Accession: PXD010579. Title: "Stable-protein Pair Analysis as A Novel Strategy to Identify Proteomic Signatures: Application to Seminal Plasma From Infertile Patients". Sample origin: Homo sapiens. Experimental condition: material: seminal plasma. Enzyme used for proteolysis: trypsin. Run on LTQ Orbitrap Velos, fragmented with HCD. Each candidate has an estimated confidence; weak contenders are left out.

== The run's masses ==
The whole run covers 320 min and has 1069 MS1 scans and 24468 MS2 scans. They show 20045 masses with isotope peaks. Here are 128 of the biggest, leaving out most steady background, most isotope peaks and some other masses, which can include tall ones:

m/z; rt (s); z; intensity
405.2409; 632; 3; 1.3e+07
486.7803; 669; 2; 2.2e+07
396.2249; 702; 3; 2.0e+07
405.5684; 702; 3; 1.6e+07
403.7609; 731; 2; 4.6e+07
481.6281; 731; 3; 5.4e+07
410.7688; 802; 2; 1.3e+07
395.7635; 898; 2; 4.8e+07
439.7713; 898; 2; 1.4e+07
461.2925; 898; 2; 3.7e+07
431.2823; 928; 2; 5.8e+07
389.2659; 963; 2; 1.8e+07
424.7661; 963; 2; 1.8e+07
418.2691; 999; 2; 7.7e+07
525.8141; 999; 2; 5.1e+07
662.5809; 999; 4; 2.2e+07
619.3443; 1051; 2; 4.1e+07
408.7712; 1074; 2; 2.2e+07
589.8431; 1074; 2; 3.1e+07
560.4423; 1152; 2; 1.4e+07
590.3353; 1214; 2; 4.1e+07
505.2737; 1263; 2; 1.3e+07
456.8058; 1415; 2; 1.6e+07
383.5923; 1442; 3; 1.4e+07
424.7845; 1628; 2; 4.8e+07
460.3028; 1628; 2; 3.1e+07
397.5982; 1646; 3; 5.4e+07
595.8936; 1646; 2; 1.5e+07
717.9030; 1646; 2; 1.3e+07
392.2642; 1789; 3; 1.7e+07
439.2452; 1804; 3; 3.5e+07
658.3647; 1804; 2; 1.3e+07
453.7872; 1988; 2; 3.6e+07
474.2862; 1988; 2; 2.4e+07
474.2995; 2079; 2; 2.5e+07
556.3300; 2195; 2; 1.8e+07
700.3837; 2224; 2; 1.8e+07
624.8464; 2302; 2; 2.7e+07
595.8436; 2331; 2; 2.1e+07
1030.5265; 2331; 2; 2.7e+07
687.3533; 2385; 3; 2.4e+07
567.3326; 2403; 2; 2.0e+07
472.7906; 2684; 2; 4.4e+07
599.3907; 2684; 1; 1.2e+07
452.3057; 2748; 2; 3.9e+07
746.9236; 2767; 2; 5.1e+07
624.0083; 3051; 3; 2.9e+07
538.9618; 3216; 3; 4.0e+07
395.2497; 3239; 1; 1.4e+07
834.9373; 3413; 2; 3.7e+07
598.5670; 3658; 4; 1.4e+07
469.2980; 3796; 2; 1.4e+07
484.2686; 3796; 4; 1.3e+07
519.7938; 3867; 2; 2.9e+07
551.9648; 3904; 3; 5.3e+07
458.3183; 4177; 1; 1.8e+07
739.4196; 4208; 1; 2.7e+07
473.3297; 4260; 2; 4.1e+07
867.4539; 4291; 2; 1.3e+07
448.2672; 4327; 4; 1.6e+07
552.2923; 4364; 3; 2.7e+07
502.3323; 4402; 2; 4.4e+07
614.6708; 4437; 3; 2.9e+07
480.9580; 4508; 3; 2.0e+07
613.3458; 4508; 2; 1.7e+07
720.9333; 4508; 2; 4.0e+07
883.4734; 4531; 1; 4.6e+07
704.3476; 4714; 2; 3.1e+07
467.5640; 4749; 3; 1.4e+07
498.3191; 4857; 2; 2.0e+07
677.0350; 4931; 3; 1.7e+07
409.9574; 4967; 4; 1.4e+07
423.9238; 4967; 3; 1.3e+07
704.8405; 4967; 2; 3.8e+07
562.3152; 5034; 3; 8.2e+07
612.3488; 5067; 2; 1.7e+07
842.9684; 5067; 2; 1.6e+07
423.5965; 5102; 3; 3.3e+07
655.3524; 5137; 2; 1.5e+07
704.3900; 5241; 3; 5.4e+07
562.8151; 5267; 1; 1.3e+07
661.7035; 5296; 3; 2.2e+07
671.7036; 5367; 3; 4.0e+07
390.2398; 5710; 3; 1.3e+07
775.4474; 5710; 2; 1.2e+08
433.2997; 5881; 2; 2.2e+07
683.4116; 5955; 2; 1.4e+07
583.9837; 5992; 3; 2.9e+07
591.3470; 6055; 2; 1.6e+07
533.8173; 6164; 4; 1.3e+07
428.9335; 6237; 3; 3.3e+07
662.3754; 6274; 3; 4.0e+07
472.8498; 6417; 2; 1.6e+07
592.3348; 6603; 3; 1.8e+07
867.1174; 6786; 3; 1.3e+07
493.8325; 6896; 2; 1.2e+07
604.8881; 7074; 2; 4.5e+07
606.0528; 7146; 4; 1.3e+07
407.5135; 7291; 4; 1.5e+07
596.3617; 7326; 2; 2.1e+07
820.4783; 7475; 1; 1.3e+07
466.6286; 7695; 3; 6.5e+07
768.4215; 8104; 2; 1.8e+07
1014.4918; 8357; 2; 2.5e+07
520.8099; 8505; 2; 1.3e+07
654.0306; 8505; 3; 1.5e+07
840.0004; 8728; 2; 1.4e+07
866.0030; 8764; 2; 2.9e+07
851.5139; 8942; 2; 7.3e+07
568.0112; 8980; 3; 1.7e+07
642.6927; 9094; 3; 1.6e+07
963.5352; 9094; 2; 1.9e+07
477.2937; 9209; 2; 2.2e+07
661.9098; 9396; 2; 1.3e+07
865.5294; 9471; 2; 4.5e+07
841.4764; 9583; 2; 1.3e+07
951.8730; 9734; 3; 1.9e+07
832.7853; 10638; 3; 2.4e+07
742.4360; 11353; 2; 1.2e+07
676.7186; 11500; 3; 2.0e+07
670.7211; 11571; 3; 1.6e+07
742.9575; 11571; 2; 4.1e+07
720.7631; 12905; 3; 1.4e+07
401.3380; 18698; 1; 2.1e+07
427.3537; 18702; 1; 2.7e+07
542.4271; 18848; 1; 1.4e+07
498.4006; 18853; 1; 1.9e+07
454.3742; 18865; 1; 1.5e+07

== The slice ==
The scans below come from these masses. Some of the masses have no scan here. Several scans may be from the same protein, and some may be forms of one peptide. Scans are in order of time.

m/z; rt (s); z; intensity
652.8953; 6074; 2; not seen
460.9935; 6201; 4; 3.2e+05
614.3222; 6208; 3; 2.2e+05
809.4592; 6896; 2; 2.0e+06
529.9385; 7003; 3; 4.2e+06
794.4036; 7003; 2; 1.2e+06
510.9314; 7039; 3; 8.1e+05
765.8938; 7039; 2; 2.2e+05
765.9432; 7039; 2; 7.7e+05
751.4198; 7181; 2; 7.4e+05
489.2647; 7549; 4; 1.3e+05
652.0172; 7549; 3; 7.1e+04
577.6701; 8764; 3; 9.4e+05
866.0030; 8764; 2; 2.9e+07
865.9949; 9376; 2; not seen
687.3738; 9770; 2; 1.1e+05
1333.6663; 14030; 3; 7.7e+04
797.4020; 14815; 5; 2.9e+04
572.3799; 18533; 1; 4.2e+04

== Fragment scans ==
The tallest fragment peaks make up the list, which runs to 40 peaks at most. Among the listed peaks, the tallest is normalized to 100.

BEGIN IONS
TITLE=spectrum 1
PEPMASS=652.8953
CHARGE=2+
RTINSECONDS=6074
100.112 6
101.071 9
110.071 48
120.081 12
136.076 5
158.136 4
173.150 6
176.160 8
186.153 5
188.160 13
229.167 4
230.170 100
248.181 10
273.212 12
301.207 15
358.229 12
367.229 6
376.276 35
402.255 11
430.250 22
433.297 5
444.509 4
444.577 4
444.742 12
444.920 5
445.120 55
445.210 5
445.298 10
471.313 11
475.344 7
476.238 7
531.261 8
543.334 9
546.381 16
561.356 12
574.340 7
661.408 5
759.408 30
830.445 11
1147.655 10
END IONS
Rank 1: (+229.16)-AELTDAVK(+229.16)
Est. probability: 0.99
Ions assigned:
mz,ion
230.170,tag ion
273.212,a(1)
301.207,b(1)
376.276,y(1)
402.255,a(2)
430.250,b(2)
475.344,y(2)
543.334,b(3)
546.381,y(3)
661.408,y(4)
759.408,b(5)
830.445,b(6)

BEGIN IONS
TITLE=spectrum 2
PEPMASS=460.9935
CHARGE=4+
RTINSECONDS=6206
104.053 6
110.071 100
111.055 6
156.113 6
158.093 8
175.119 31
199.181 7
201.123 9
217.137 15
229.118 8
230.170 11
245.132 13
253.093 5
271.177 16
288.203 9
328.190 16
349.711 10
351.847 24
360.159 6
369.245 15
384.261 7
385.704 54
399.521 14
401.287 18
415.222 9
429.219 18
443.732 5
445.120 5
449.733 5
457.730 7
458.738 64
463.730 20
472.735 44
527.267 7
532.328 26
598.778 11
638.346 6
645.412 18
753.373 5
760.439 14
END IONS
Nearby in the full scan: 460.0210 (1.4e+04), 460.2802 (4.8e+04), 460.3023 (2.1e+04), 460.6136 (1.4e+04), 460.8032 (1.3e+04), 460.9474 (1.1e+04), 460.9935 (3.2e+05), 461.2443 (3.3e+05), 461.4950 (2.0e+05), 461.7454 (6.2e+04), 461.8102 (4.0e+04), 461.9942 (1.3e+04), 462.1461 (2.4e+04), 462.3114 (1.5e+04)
Rank 1: (+229.16)-RPGDDSSHDLMLLR
Est. probability: 0.99
Ions assigned:
mz,ion
104.053,M immonium
110.071,H immonium
158.093,y(1)-NH3
175.119,y(1)
201.123,internal-DL-CO
217.137,internal-LM-CO
229.118,internal-DL
230.170,tag ion
245.132,internal-LM
253.093,internal-HD
271.177,y(2)-NH3
288.203,y(2)
328.190,b(4)(2+)
360.159,internal-DLM
384.261,y(3)-NH3
385.704,b(5)(2+)
399.521,b(9)(3+)
401.287,y(3)
429.219,b(6)(2+)
463.730,b(7)-H2O(2+)
472.735,b(7)(2+)
532.328,y(4)
598.778,b(9)(2+)
638.346,b(4)-NH3
645.412,y(5)
753.373,b(5)-NH3
760.439,y(6)

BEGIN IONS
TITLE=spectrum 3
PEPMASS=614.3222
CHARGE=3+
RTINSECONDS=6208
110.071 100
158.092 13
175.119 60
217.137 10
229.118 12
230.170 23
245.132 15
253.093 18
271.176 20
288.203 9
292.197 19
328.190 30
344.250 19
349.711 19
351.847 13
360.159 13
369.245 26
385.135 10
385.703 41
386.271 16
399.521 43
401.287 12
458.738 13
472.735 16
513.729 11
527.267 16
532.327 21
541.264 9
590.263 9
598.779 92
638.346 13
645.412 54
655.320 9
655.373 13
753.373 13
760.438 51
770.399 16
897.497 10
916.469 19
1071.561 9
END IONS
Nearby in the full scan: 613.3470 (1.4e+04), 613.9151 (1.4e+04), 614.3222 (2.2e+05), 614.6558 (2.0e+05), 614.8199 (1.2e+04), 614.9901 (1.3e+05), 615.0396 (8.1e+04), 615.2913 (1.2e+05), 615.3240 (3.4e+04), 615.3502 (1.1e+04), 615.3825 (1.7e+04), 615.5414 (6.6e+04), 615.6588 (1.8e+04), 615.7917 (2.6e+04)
Same neutral mass as scan 2, at another charge and at about the same time. Shared peaks include that scan's b(7)(2+), b(9)(2+), y(1), y(2), y(3), y(4), y(5) and y(6).
Rank 1: (+229.16)-RPGDDSSHDLMLLR
Est. probability: 0.99
Ions assigned:
mz,ion
110.071,H immonium
158.092,y(1)-NH3
175.119,y(1)
217.137,internal-LM-CO
229.118,internal-DL
230.170,tag ion
245.132,internal-LM
253.093,internal-HD
271.176,y(2)-NH3
288.203,y(2)
328.190,b(4)(2+)
360.159,internal-DLM
385.135,internal-PGDD
385.703,b(5)(2+)
386.271,b(1)
401.287,y(3)
472.735,b(7)(2+)
532.327,y(4)
541.264,b(8)(2+)
590.263,b(9)-NH3(2+)
598.779,b(9)(2+)
638.346,b(4)-NH3
645.412,y(5)
655.320,b(10)(2+)
655.373,b(4)
753.373,b(5)-NH3
760.438,y(6)
770.399,b(5)
897.497,y(7)
1071.561,y(9)

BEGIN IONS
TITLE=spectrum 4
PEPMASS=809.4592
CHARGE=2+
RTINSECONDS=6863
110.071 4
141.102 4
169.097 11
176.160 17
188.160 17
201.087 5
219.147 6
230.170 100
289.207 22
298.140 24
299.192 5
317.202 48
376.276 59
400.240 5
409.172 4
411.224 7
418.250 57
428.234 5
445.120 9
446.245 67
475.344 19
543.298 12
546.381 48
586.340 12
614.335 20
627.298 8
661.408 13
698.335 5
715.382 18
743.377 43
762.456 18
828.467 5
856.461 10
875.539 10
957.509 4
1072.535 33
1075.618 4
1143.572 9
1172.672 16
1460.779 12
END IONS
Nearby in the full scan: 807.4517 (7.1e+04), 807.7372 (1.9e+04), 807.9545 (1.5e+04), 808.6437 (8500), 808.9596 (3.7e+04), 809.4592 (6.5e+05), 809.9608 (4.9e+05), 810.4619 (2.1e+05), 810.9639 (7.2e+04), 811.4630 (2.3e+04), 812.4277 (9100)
Against scan 1, the neutral mass is about 313.13 Da heavier. The peaks in common include scan 1's y(1), y(2), y(3) and y(4). Moved by the same mass: scan 1's b(1) to 614.335 (b(4) here), b(2) to 743.377 (b(5) here), b(3) to 856.461 (b(6) here), b(5) to 1072.535 (b(8) here), b(6) to 1143.572 (b(9) here).
Rank 1: (+229.16)-SEPAELTDAVK(+229.16)
Est. probability: 0.99
Ions assigned:
mz,ion
141.102,internal-PA-CO
169.097,internal-PA
201.087,internal-AE
230.170,tag ion
289.207,a(1)
298.140,internal-EPA
317.202,b(1)
376.276,y(1)
411.224,internal-PAEL
418.250,a(2)
428.234,b(2)-H2O
446.245,b(2)
475.344,y(2)
543.298,b(3)
546.381,y(3)
586.340,a(4)
614.335,b(4)
627.298,internal-PAELTD
661.408,y(4)
715.382,a(5)
743.377,b(5)
762.456,y(5)
828.467,a(6)
856.461,b(6)
875.539,y(6)
957.509,b(7)
1072.535,b(8)
1075.618,y(8)
1143.572,b(9)
1172.672,y(9)

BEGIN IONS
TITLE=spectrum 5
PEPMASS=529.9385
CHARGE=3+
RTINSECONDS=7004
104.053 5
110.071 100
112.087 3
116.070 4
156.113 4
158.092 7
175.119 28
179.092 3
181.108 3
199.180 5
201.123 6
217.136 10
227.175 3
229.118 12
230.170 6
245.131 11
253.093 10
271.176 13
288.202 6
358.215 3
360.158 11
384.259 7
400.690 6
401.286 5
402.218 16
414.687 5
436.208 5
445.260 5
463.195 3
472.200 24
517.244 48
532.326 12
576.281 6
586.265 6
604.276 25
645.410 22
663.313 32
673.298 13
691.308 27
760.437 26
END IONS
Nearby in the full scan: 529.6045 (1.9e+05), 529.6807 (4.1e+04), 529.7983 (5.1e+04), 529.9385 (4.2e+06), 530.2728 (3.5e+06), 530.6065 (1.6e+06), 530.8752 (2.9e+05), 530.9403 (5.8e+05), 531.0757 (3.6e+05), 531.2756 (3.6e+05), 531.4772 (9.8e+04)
Relative to scan 3, this peptide measures about 253.15 Da lighter. The peaks in common include that scan's y(1), y(2), y(3), y(4), y(5) and y(6). Moved by the same mass, divided by the ion's charge: that scan's b(4) to 402.218 (b(2) here), b(5) to 517.244 (b(3) here), b(8)(2+) to 414.687 (b(6)(2+) here), b(9)(2+) to 472.200 (b(7)(2+) here).
Rank 1: (+229.16)-GDDSSHDLMLLR
Est. probability: 0.99
Ions assigned:
mz,ion
104.053,M immonium
110.071,H immonium
112.087,R-NH3 immonium
158.092,y(1)-NH3
175.119,y(1)
199.180,internal-LL-CO
201.123,internal-DL-CO
217.136,internal-LM-CO
227.175,internal-LL
229.118,internal-DL
230.170,tag ion
245.131,internal-LM
253.093,internal-HD
271.176,y(2)-NH3
288.202,y(2)
358.215,internal-LML
360.158,internal-DLM
384.259,y(3)-NH3
401.286,y(3)
402.218,b(2)
414.687,b(6)(2+)
463.195,b(7)-H2O(2+)
472.200,b(7)(2+)
517.244,b(3)
532.326,y(4)
576.281,a(4)
586.265,b(4)-H2O
604.276,b(4)
645.410,y(5)
663.313,a(5)
673.298,b(5)-H2O
691.308,b(5)
760.437,y(6)

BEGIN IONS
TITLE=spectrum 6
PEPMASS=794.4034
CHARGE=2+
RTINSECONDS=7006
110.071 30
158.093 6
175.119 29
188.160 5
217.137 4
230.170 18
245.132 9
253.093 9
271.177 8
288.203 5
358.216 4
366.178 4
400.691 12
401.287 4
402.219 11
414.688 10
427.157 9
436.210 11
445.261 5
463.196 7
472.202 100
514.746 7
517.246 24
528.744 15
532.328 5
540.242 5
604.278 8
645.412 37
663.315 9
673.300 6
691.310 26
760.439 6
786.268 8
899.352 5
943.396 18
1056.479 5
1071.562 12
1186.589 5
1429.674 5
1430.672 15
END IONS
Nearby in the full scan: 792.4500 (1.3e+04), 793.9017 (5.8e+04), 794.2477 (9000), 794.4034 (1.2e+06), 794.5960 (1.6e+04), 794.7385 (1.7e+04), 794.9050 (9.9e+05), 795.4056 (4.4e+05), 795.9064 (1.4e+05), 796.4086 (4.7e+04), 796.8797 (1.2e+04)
The same neutral mass as scan 5, in a different charge state and at about the same time. The peaks in common include scan 5's b(6)(2+), b(7)(2+), y(1), y(2), y(3), y(4), y(5) and y(6).
Rank 1: (+229.16)-GDDSSHDLMLLR
Est. probability: 0.99
Ions assigned:
mz,ion
110.071,H immonium
158.093,y(1)-NH3
175.119,y(1)
217.137,internal-LM-CO
230.170,tag ion
245.132,internal-LM
253.093,internal-HD
271.177,y(2)-NH3
288.203,y(2)
358.216,internal-LML
366.178,internal-HDL
401.287,y(3)
402.219,b(2)
414.688,b(6)(2+)
427.157,internal-DSSH
463.196,b(7)-H2O(2+)
472.202,b(7)(2+)
517.246,b(3)
528.744,b(8)(2+)
532.328,y(4)
604.278,b(4)
645.412,y(5)
663.315,a(5)
673.300,b(5)-H2O
691.310,b(5)
760.439,y(6)
943.396,b(7)
1056.479,b(8)
1071.562,y(9)
1186.589,y(10)

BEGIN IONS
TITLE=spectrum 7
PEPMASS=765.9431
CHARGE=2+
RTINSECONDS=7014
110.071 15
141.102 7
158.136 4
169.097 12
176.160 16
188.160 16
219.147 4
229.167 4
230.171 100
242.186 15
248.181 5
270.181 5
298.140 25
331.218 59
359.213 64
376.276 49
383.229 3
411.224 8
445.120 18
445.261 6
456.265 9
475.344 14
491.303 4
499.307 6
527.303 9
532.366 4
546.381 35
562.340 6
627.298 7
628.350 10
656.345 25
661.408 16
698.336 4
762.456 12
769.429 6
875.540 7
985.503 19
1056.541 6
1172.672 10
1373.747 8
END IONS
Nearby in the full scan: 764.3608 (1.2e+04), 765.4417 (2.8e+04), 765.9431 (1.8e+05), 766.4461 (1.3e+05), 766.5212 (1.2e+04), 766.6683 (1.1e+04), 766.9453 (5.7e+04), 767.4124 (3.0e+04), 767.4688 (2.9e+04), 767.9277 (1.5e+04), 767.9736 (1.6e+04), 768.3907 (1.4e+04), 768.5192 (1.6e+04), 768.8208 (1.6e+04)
Compared with scan 4, this peptide measures about 87.03 Da lighter. Shared peaks include that scan's y(1), y(2), y(3), y(4), y(5), y(6) and y(9). Moved by the same mass: that scan's b(2) to 359.213 (b(1) here), b(3) to 456.265 (b(2) here), b(4) to 527.303 (b(3) here), b(5) to 656.345 (b(4) here), b(6) to 769.429 (b(5) here).
Rank 1: (+229.16)-EPAELTDAVK(+229.16)
Est. probability: 0.99
Ions assigned:
mz,ion
141.102,internal-PA-CO
169.097,internal-PA
230.171,tag ion
298.140,internal-PAE
331.218,a(1)
359.213,b(1)
376.276,y(1)
411.224,internal-PAEL
456.265,b(2)
475.344,y(2)
499.307,a(3)
527.303,b(3)
546.381,y(3)
627.298,internal-PAELTD
628.350,a(4)
656.345,b(4)
661.408,y(4)
762.456,y(5)
769.429,b(5)
875.540,y(6)
985.503,b(7)
1056.541,b(8)
1172.672,y(9)

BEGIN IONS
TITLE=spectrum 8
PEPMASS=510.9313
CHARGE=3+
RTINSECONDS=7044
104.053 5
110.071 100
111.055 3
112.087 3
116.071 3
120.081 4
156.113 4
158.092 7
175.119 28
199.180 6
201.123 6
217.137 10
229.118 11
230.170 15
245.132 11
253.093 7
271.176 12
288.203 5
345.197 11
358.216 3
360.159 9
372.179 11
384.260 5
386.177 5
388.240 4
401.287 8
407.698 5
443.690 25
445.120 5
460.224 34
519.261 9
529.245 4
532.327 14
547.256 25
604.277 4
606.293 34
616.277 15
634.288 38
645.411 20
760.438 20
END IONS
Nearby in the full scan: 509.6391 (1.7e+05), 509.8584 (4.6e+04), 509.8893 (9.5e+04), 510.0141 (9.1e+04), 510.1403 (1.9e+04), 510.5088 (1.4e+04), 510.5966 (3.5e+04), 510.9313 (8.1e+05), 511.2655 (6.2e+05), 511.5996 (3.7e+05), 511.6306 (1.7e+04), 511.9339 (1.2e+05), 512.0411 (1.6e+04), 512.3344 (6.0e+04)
Relative to scan 6, this peptide measures about 57.02 Da lighter. The peaks in common include scan 6's y(1), y(2), y(3), y(4), y(5) and y(6). Shifted by that mass, divided by the ion's charge: that scan's b(2) to 345.197 (b(1) here), b(3) to 460.224 (b(2) here), b(4) to 547.256 (b(3) here), b(5) to 634.288 (b(4) here), b(6)(2+) to 386.177 (b(5)(2+) here).
Rank 1: (+229.16)-DDSSHDLMLLR
Est. probability: 0.99
Ions assigned:
mz,ion
104.053,M immonium
110.071,H immonium
112.087,R-NH3 immonium
158.092,y(1)-NH3
175.119,y(1)
201.123,internal-DL-CO
217.137,internal-LM-CO
229.118,internal-DL
230.170,tag ion
245.132,internal-LM
253.093,internal-HD
271.176,y(2)-NH3
288.203,y(2)
345.197,b(1)
358.216,internal-LML
360.159,internal-DLM
384.260,y(3)-NH3
386.177,b(5)(2+)
401.287,y(3)
443.690,b(6)(2+)
460.224,b(2)
519.261,a(3)
529.245,b(3)-H2O
532.327,y(4)
547.256,b(3)
606.293,a(4)
616.277,b(4)-H2O
634.288,b(4)
645.411,y(5)
760.438,y(6)

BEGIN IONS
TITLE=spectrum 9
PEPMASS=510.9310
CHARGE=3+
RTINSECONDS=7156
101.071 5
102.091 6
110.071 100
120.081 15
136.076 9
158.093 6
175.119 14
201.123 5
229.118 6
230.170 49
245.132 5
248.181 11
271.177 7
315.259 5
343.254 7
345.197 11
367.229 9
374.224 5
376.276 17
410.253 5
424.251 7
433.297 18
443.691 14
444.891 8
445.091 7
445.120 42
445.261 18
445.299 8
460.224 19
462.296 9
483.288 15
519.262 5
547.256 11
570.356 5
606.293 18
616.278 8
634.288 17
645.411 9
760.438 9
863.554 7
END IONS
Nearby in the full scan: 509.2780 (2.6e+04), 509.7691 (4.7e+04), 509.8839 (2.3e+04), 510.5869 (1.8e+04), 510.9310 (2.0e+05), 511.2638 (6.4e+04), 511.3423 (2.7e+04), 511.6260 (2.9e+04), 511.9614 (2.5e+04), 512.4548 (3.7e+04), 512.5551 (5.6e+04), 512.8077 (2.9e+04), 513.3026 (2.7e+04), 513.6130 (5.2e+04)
The same precursor as scan 8, but 2 min later. Shared peaks include scan 8's b(1), b(2), b(3), b(4), b(6)(2+), y(1), y(5) and y(6).
Rank 1: (+229.16)-DDSSHDLMLLR
Est. probability: 0.99
Ions assigned:
mz,ion
110.071,H immonium
158.093,y(1)-NH3
175.119,y(1)
201.123,internal-DL-CO
229.118,internal-DL
230.170,tag ion
245.132,internal-LM
271.177,y(2)-NH3
345.197,b(1)
443.691,b(6)(2+)
460.224,b(2)
519.262,a(3)
547.256,b(3)
606.293,a(4)
616.278,b(4)-H2O
634.288,b(4)
645.411,y(5)
760.438,y(6)

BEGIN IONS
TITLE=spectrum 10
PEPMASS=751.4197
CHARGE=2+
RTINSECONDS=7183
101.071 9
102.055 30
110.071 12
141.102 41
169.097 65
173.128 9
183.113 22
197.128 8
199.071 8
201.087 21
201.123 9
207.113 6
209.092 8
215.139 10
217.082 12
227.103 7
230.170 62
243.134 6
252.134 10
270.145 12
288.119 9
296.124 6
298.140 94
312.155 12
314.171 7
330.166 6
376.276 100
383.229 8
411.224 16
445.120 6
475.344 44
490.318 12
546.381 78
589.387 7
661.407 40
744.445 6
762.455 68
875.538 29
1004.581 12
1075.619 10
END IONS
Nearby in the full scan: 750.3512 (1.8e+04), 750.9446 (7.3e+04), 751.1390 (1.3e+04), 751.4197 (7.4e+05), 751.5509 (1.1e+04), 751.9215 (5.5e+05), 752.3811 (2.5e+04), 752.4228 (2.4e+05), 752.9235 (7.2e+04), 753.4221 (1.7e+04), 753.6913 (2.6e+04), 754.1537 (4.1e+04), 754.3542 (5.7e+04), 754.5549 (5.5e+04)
Against scan 7, the neutral mass is about 29.05 Da lighter. Shared peaks include that scan's y(1), y(2), y(3), y(4), y(5) and y(6). Moved by the same mass: scan 7's b(1) to 330.166 (b(3) here).
Rank 1: LSEPAELTDAVK(+229.16)
Est. probability: 0.99
Ions assigned:
mz,ion
102.055,E immonium
141.102,internal-PA-CO
169.097,internal-PA
173.128,a(2)
183.113,b(2)-H2O
197.128,internal-LT-H2O
199.071,internal-SE-H2O
201.087,internal-AE
201.123,b(2)
209.092,internal-EP-H2O
215.139,internal-LT
217.082,internal-SE
227.103,internal-EP
230.170,tag ion
243.134,internal-EL
288.119,internal-TDA
298.140,internal-EPA
312.155,b(3)-H2O
314.171,internal-AEL
330.166,b(3)
376.276,y(1)
411.224,internal-PAEL
475.344,y(2)
546.381,y(3)
661.407,y(4)
744.445,y(5)-H2O
762.455,y(5)
875.538,y(6)
1004.581,y(7)
1075.619,y(8)

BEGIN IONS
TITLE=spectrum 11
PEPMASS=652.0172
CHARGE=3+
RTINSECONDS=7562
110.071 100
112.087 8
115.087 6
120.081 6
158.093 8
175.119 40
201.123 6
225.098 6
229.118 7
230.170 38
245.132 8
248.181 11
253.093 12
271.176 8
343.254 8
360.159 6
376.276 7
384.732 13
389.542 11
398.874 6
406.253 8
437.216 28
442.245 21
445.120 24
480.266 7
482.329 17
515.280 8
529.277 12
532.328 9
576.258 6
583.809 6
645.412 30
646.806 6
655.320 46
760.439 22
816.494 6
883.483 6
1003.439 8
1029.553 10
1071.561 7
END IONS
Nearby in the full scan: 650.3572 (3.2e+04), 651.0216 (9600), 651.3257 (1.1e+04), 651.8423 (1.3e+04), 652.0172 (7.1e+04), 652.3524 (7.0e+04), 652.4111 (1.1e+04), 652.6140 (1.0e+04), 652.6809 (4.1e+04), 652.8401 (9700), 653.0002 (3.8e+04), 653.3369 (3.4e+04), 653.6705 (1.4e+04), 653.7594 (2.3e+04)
Against scan 2, this peptide measures about 113.08 Da heavier. Recurring here: scan 2's y(1), y(4), y(5) and y(6). Moved by the same mass, divided by the ion's charge: scan 2's b(4)(2+) to 384.732 (b(5)(2+) here), b(5)(2+) to 442.245 (b(6)(2+) here), b(7)(2+) to 529.277 (b(8)(2+) here), b(9)(2+) to 655.320 (b(10)(2+) here).
Rank 1: (+229.16)-LRPGDDSSHDLMLLR
Est. probability: 0.99
Ions assigned:
mz,ion
110.071,H immonium
112.087,R-NH3 immonium
158.093,y(1)-NH3
175.119,y(1)
201.123,internal-DL-CO
225.098,internal-SH
229.118,internal-DL
230.170,tag ion
245.132,internal-LM
253.093,internal-HD
271.176,y(2)-NH3
343.254,b(1)
360.159,internal-DLM
384.732,b(5)(2+)
442.245,b(6)(2+)
482.329,b(2)-NH3
529.277,b(8)(2+)
532.328,y(4)
645.412,y(5)
646.806,b(10)-NH3(2+)
655.320,b(10)(2+)
760.439,y(6)
883.483,b(6)
1071.561,y(9)

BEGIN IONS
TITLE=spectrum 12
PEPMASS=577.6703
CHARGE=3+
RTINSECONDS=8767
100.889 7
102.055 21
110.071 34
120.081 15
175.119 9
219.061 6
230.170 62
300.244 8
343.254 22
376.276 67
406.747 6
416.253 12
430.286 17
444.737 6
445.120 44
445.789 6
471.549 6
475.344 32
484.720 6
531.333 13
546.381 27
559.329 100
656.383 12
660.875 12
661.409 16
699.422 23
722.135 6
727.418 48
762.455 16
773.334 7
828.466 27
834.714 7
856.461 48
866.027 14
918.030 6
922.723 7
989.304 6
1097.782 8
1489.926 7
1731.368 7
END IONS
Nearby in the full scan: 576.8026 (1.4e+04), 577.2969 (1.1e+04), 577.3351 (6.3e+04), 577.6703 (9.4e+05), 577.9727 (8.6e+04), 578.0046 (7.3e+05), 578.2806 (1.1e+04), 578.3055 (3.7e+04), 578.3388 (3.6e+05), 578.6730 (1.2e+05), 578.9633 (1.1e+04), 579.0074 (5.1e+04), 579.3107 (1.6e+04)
Against scan 10, this peptide measures about 229.16 Da heavier. Shared peaks include that scan's y(1), y(2), y(3), y(4) and y(5). Moved by the same mass: scan 10's b(2) to 430.286, b(3) to 559.329.
Rank 1: (+229.16)-LSEPAELTDAVK(+229.16)
Est. probability: 0.99
Ions assigned:
mz,ion
102.055,E immonium
230.170,tag ion
343.254,b(1)
376.276,y(1)
430.286,b(2)
475.344,y(2)
531.333,a(3)
546.381,y(3)
559.329,b(3)
656.383,b(4)
661.409,y(4)
699.422,a(5)
727.418,b(5)
762.455,y(5)
828.466,a(6)
856.461,b(6)

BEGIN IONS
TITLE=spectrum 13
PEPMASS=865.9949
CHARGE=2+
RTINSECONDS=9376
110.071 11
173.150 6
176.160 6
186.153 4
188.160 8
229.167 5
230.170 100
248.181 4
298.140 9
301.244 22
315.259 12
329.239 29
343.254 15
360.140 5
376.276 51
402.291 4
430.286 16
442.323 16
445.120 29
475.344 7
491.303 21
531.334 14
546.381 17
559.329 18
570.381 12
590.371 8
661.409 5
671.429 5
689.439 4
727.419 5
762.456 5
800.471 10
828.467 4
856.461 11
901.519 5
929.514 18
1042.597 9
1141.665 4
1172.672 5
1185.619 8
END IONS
The same neutral mass as scan 12, at another charge, but 10 min later. The peaks in common include scan 12's b(3), b(5), b(6), y(1), y(2), y(3), y(4) and y(5).
Rank 1: (+229.16)-LSEPAELTDAVK(+229.16)
Est. probability: 0.90
Ions assigned:
mz,ion
230.170,tag ion
298.140,internal-EPA
315.259,a(1)
343.254,b(1)
376.276,y(1)
402.291,a(2)
430.286,b(2)
475.344,y(2)
531.334,a(3)
546.381,y(3)
559.329,b(3)
661.409,y(4)
727.419,b(5)
762.456,y(5)
828.467,a(6)
856.461,b(6)
1172.672,y(9)
1185.619,b(9)

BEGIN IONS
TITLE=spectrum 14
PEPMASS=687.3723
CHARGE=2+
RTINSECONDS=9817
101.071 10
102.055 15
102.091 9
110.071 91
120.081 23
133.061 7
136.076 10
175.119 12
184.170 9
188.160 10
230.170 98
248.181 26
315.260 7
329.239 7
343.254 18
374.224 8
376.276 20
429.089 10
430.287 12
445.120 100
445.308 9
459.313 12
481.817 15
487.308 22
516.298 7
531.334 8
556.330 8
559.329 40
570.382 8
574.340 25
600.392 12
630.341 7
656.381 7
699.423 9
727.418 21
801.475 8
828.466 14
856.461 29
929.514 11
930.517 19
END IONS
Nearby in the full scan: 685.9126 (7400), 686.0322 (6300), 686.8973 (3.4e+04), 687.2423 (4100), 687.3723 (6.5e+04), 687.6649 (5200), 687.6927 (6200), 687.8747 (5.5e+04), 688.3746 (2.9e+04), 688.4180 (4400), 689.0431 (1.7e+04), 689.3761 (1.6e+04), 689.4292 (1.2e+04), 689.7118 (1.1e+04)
Compared with scan 13, this peptide measures about 357.25 Da lighter. Shared peaks include that scan's b(1), b(2), b(3), b(5) and b(6).
Rank 1: (+229.16)-LSEPAELTDAV
Est. probability: 0.99
Ions assigned:
mz,ion
102.055,E immonium
230.170,tag ion
315.260,a(1)
343.254,b(1)
430.287,b(2)
531.334,a(3)
559.329,b(3)
656.381,b(4)
699.423,a(5)
727.418,b(5)
828.466,a(6)
856.461,b(6)

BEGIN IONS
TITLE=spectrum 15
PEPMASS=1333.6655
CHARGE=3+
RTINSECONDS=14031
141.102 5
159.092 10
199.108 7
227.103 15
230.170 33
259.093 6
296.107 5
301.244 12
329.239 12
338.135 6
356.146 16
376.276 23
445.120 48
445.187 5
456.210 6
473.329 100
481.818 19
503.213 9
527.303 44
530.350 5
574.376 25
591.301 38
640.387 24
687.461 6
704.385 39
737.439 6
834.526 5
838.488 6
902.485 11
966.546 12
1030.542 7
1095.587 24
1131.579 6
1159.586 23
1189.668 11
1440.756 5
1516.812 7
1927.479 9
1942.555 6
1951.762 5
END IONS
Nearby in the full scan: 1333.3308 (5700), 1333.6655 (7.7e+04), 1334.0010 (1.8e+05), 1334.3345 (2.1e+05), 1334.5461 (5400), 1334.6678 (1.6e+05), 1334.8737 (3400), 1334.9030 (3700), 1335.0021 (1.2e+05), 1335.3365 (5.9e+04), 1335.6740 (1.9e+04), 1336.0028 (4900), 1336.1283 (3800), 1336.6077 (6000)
Rank 1: (+229.16)-VM(+15.99)DLPTQEPALGTTC(+57.02)YASGWGSIEPEEFLTPK(+229.16)
Est. probability: 0.90
Ions assigned:
mz,ion
159.092,W immonium
199.108,internal-PT
227.103,internal-EP
230.170,tag ion
259.093,internal-EE
301.244,a(1)
329.239,b(1)
338.135,internal-EPE-H2O
356.146,internal-EPE
376.276,y(1)
456.210,internal-PTQE
473.329,y(2)
503.213,internal-PEEF
527.303,b(3)-CH4SO
574.376,y(3)
591.301,b(3)
640.387,b(4)-CH4SO
687.461,y(4)
704.385,b(4)
737.439,b(5)-CH4SO
834.526,y(5)
838.488,b(6)-CH4SO
902.485,b(6)
966.546,b(7)-CH4SO
1030.542,b(7)
1095.587,b(8)-CH4SO
1159.586,b(8)
1189.668,y(8)
1440.756,b(11)

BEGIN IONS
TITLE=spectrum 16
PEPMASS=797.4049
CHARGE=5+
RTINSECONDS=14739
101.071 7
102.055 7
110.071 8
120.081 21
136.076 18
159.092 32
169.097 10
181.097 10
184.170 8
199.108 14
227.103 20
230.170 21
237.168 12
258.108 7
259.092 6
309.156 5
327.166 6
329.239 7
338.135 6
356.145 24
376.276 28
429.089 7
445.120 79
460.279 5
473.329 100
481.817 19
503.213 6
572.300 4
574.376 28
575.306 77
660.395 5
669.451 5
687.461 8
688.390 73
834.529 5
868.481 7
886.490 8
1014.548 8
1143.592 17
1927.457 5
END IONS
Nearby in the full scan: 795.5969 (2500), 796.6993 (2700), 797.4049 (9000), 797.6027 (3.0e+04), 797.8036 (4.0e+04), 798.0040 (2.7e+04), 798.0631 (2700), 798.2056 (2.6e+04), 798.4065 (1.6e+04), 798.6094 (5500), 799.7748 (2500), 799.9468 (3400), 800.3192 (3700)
Against scan 15, the neutral mass is about 15.99 Da lighter. The peaks in common include scan 15's b(1), y(1), y(2), y(3), y(4) and y(5). Moved by the same mass: scan 15's b(3) to 575.306, b(4) to 688.390, b(6) to 886.490, b(7) to 1014.548, b(8) to 1143.592.
Rank 1: (+229.16)-VMDLPTQEPALGTTC(+57.02)YASGWGSIEPEEFLTPK(+229.16)
Est. probability: 0.90
Ions assigned:
mz,ion
101.071,Q immonium
102.055,E immonium
120.081,F immonium
136.076,Y immonium
159.092,W immonium
169.097,internal-PA
181.097,internal-PT-H2O
199.108,internal-PT
227.103,internal-EP
230.170,tag ion
237.168,y(2)(2+)
258.108,internal-QE
259.092,internal-EE
309.156,internal-PTQ-H2O
327.166,internal-PTQ
329.239,b(1)
338.135,internal-EPE-H2O
356.145,internal-EPE
376.276,y(1)
460.279,b(2)
473.329,y(2)
503.213,internal-PEEF
574.376,y(3)
575.306,b(3)
660.395,a(4)
669.451,y(4)-H2O
687.461,y(4)
688.390,b(4)
834.529,y(5)
868.481,b(6)-H2O
886.490,b(6)
1014.548,b(7)
1143.592,b(8)

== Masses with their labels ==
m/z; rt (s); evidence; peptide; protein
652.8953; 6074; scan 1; (+229.16)-AELTDAVK(+229.16); KLK3
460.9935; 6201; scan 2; (+229.16)-RPGDDSSHDLMLLR; KLK3
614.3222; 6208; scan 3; (+229.16)-RPGDDSSHDLMLLR; KLK3
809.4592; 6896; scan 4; (+229.16)-SEPAELTDAVK(+229.16); KLK3
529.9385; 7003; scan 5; (+229.16)-GDDSSHDLMLLR; KLK3
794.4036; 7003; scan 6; (+229.16)-GDDSSHDLMLLR; KLK3
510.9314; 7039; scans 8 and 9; (+229.16)-DDSSHDLMLLR; KLK3
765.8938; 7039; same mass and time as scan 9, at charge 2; (+229.16)-DDSSHDLMLLR; KLK3
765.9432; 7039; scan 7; (+229.16)-EPAELTDAVK(+229.16); KLK3
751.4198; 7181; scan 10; LSEPAELTDAVK(+229.16); KLK3
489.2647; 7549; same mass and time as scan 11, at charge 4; (+229.16)-LRPGDDSSHDLMLLR; KLK3
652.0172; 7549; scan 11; (+229.16)-LRPGDDSSHDLMLLR; KLK3
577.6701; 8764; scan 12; (+229.16)-LSEPAELTDAVK(+229.16); KLK3
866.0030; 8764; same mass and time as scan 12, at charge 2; (+229.16)-LSEPAELTDAVK(+229.16); KLK3
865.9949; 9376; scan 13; (+229.16)-LSEPAELTDAVK(+229.16); KLK3
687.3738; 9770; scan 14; (+229.16)-LSEPAELTDAV; KLK3
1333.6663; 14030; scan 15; (+229.16)-VM(+15.99)DLPTQEPALGTTC(+57.02)YASGWGSIEPEEFLTPK(+229.16); KLK3
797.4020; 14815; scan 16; (+229.16)-VMDLPTQEPALGTTC(+57.02)YASGWGSIEPEEFLTPK(+229.16); KLK3
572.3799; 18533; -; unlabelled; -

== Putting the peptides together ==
- Scans 1, 2, 3, 4, 5, 6, 7, 8, 9, 10, 11, 12, 13, 14, 15 and 16: 10 peptides of Prostate-specific antigen (KLK3, P07288). These scans cover residues 111-169 of its 261 residues.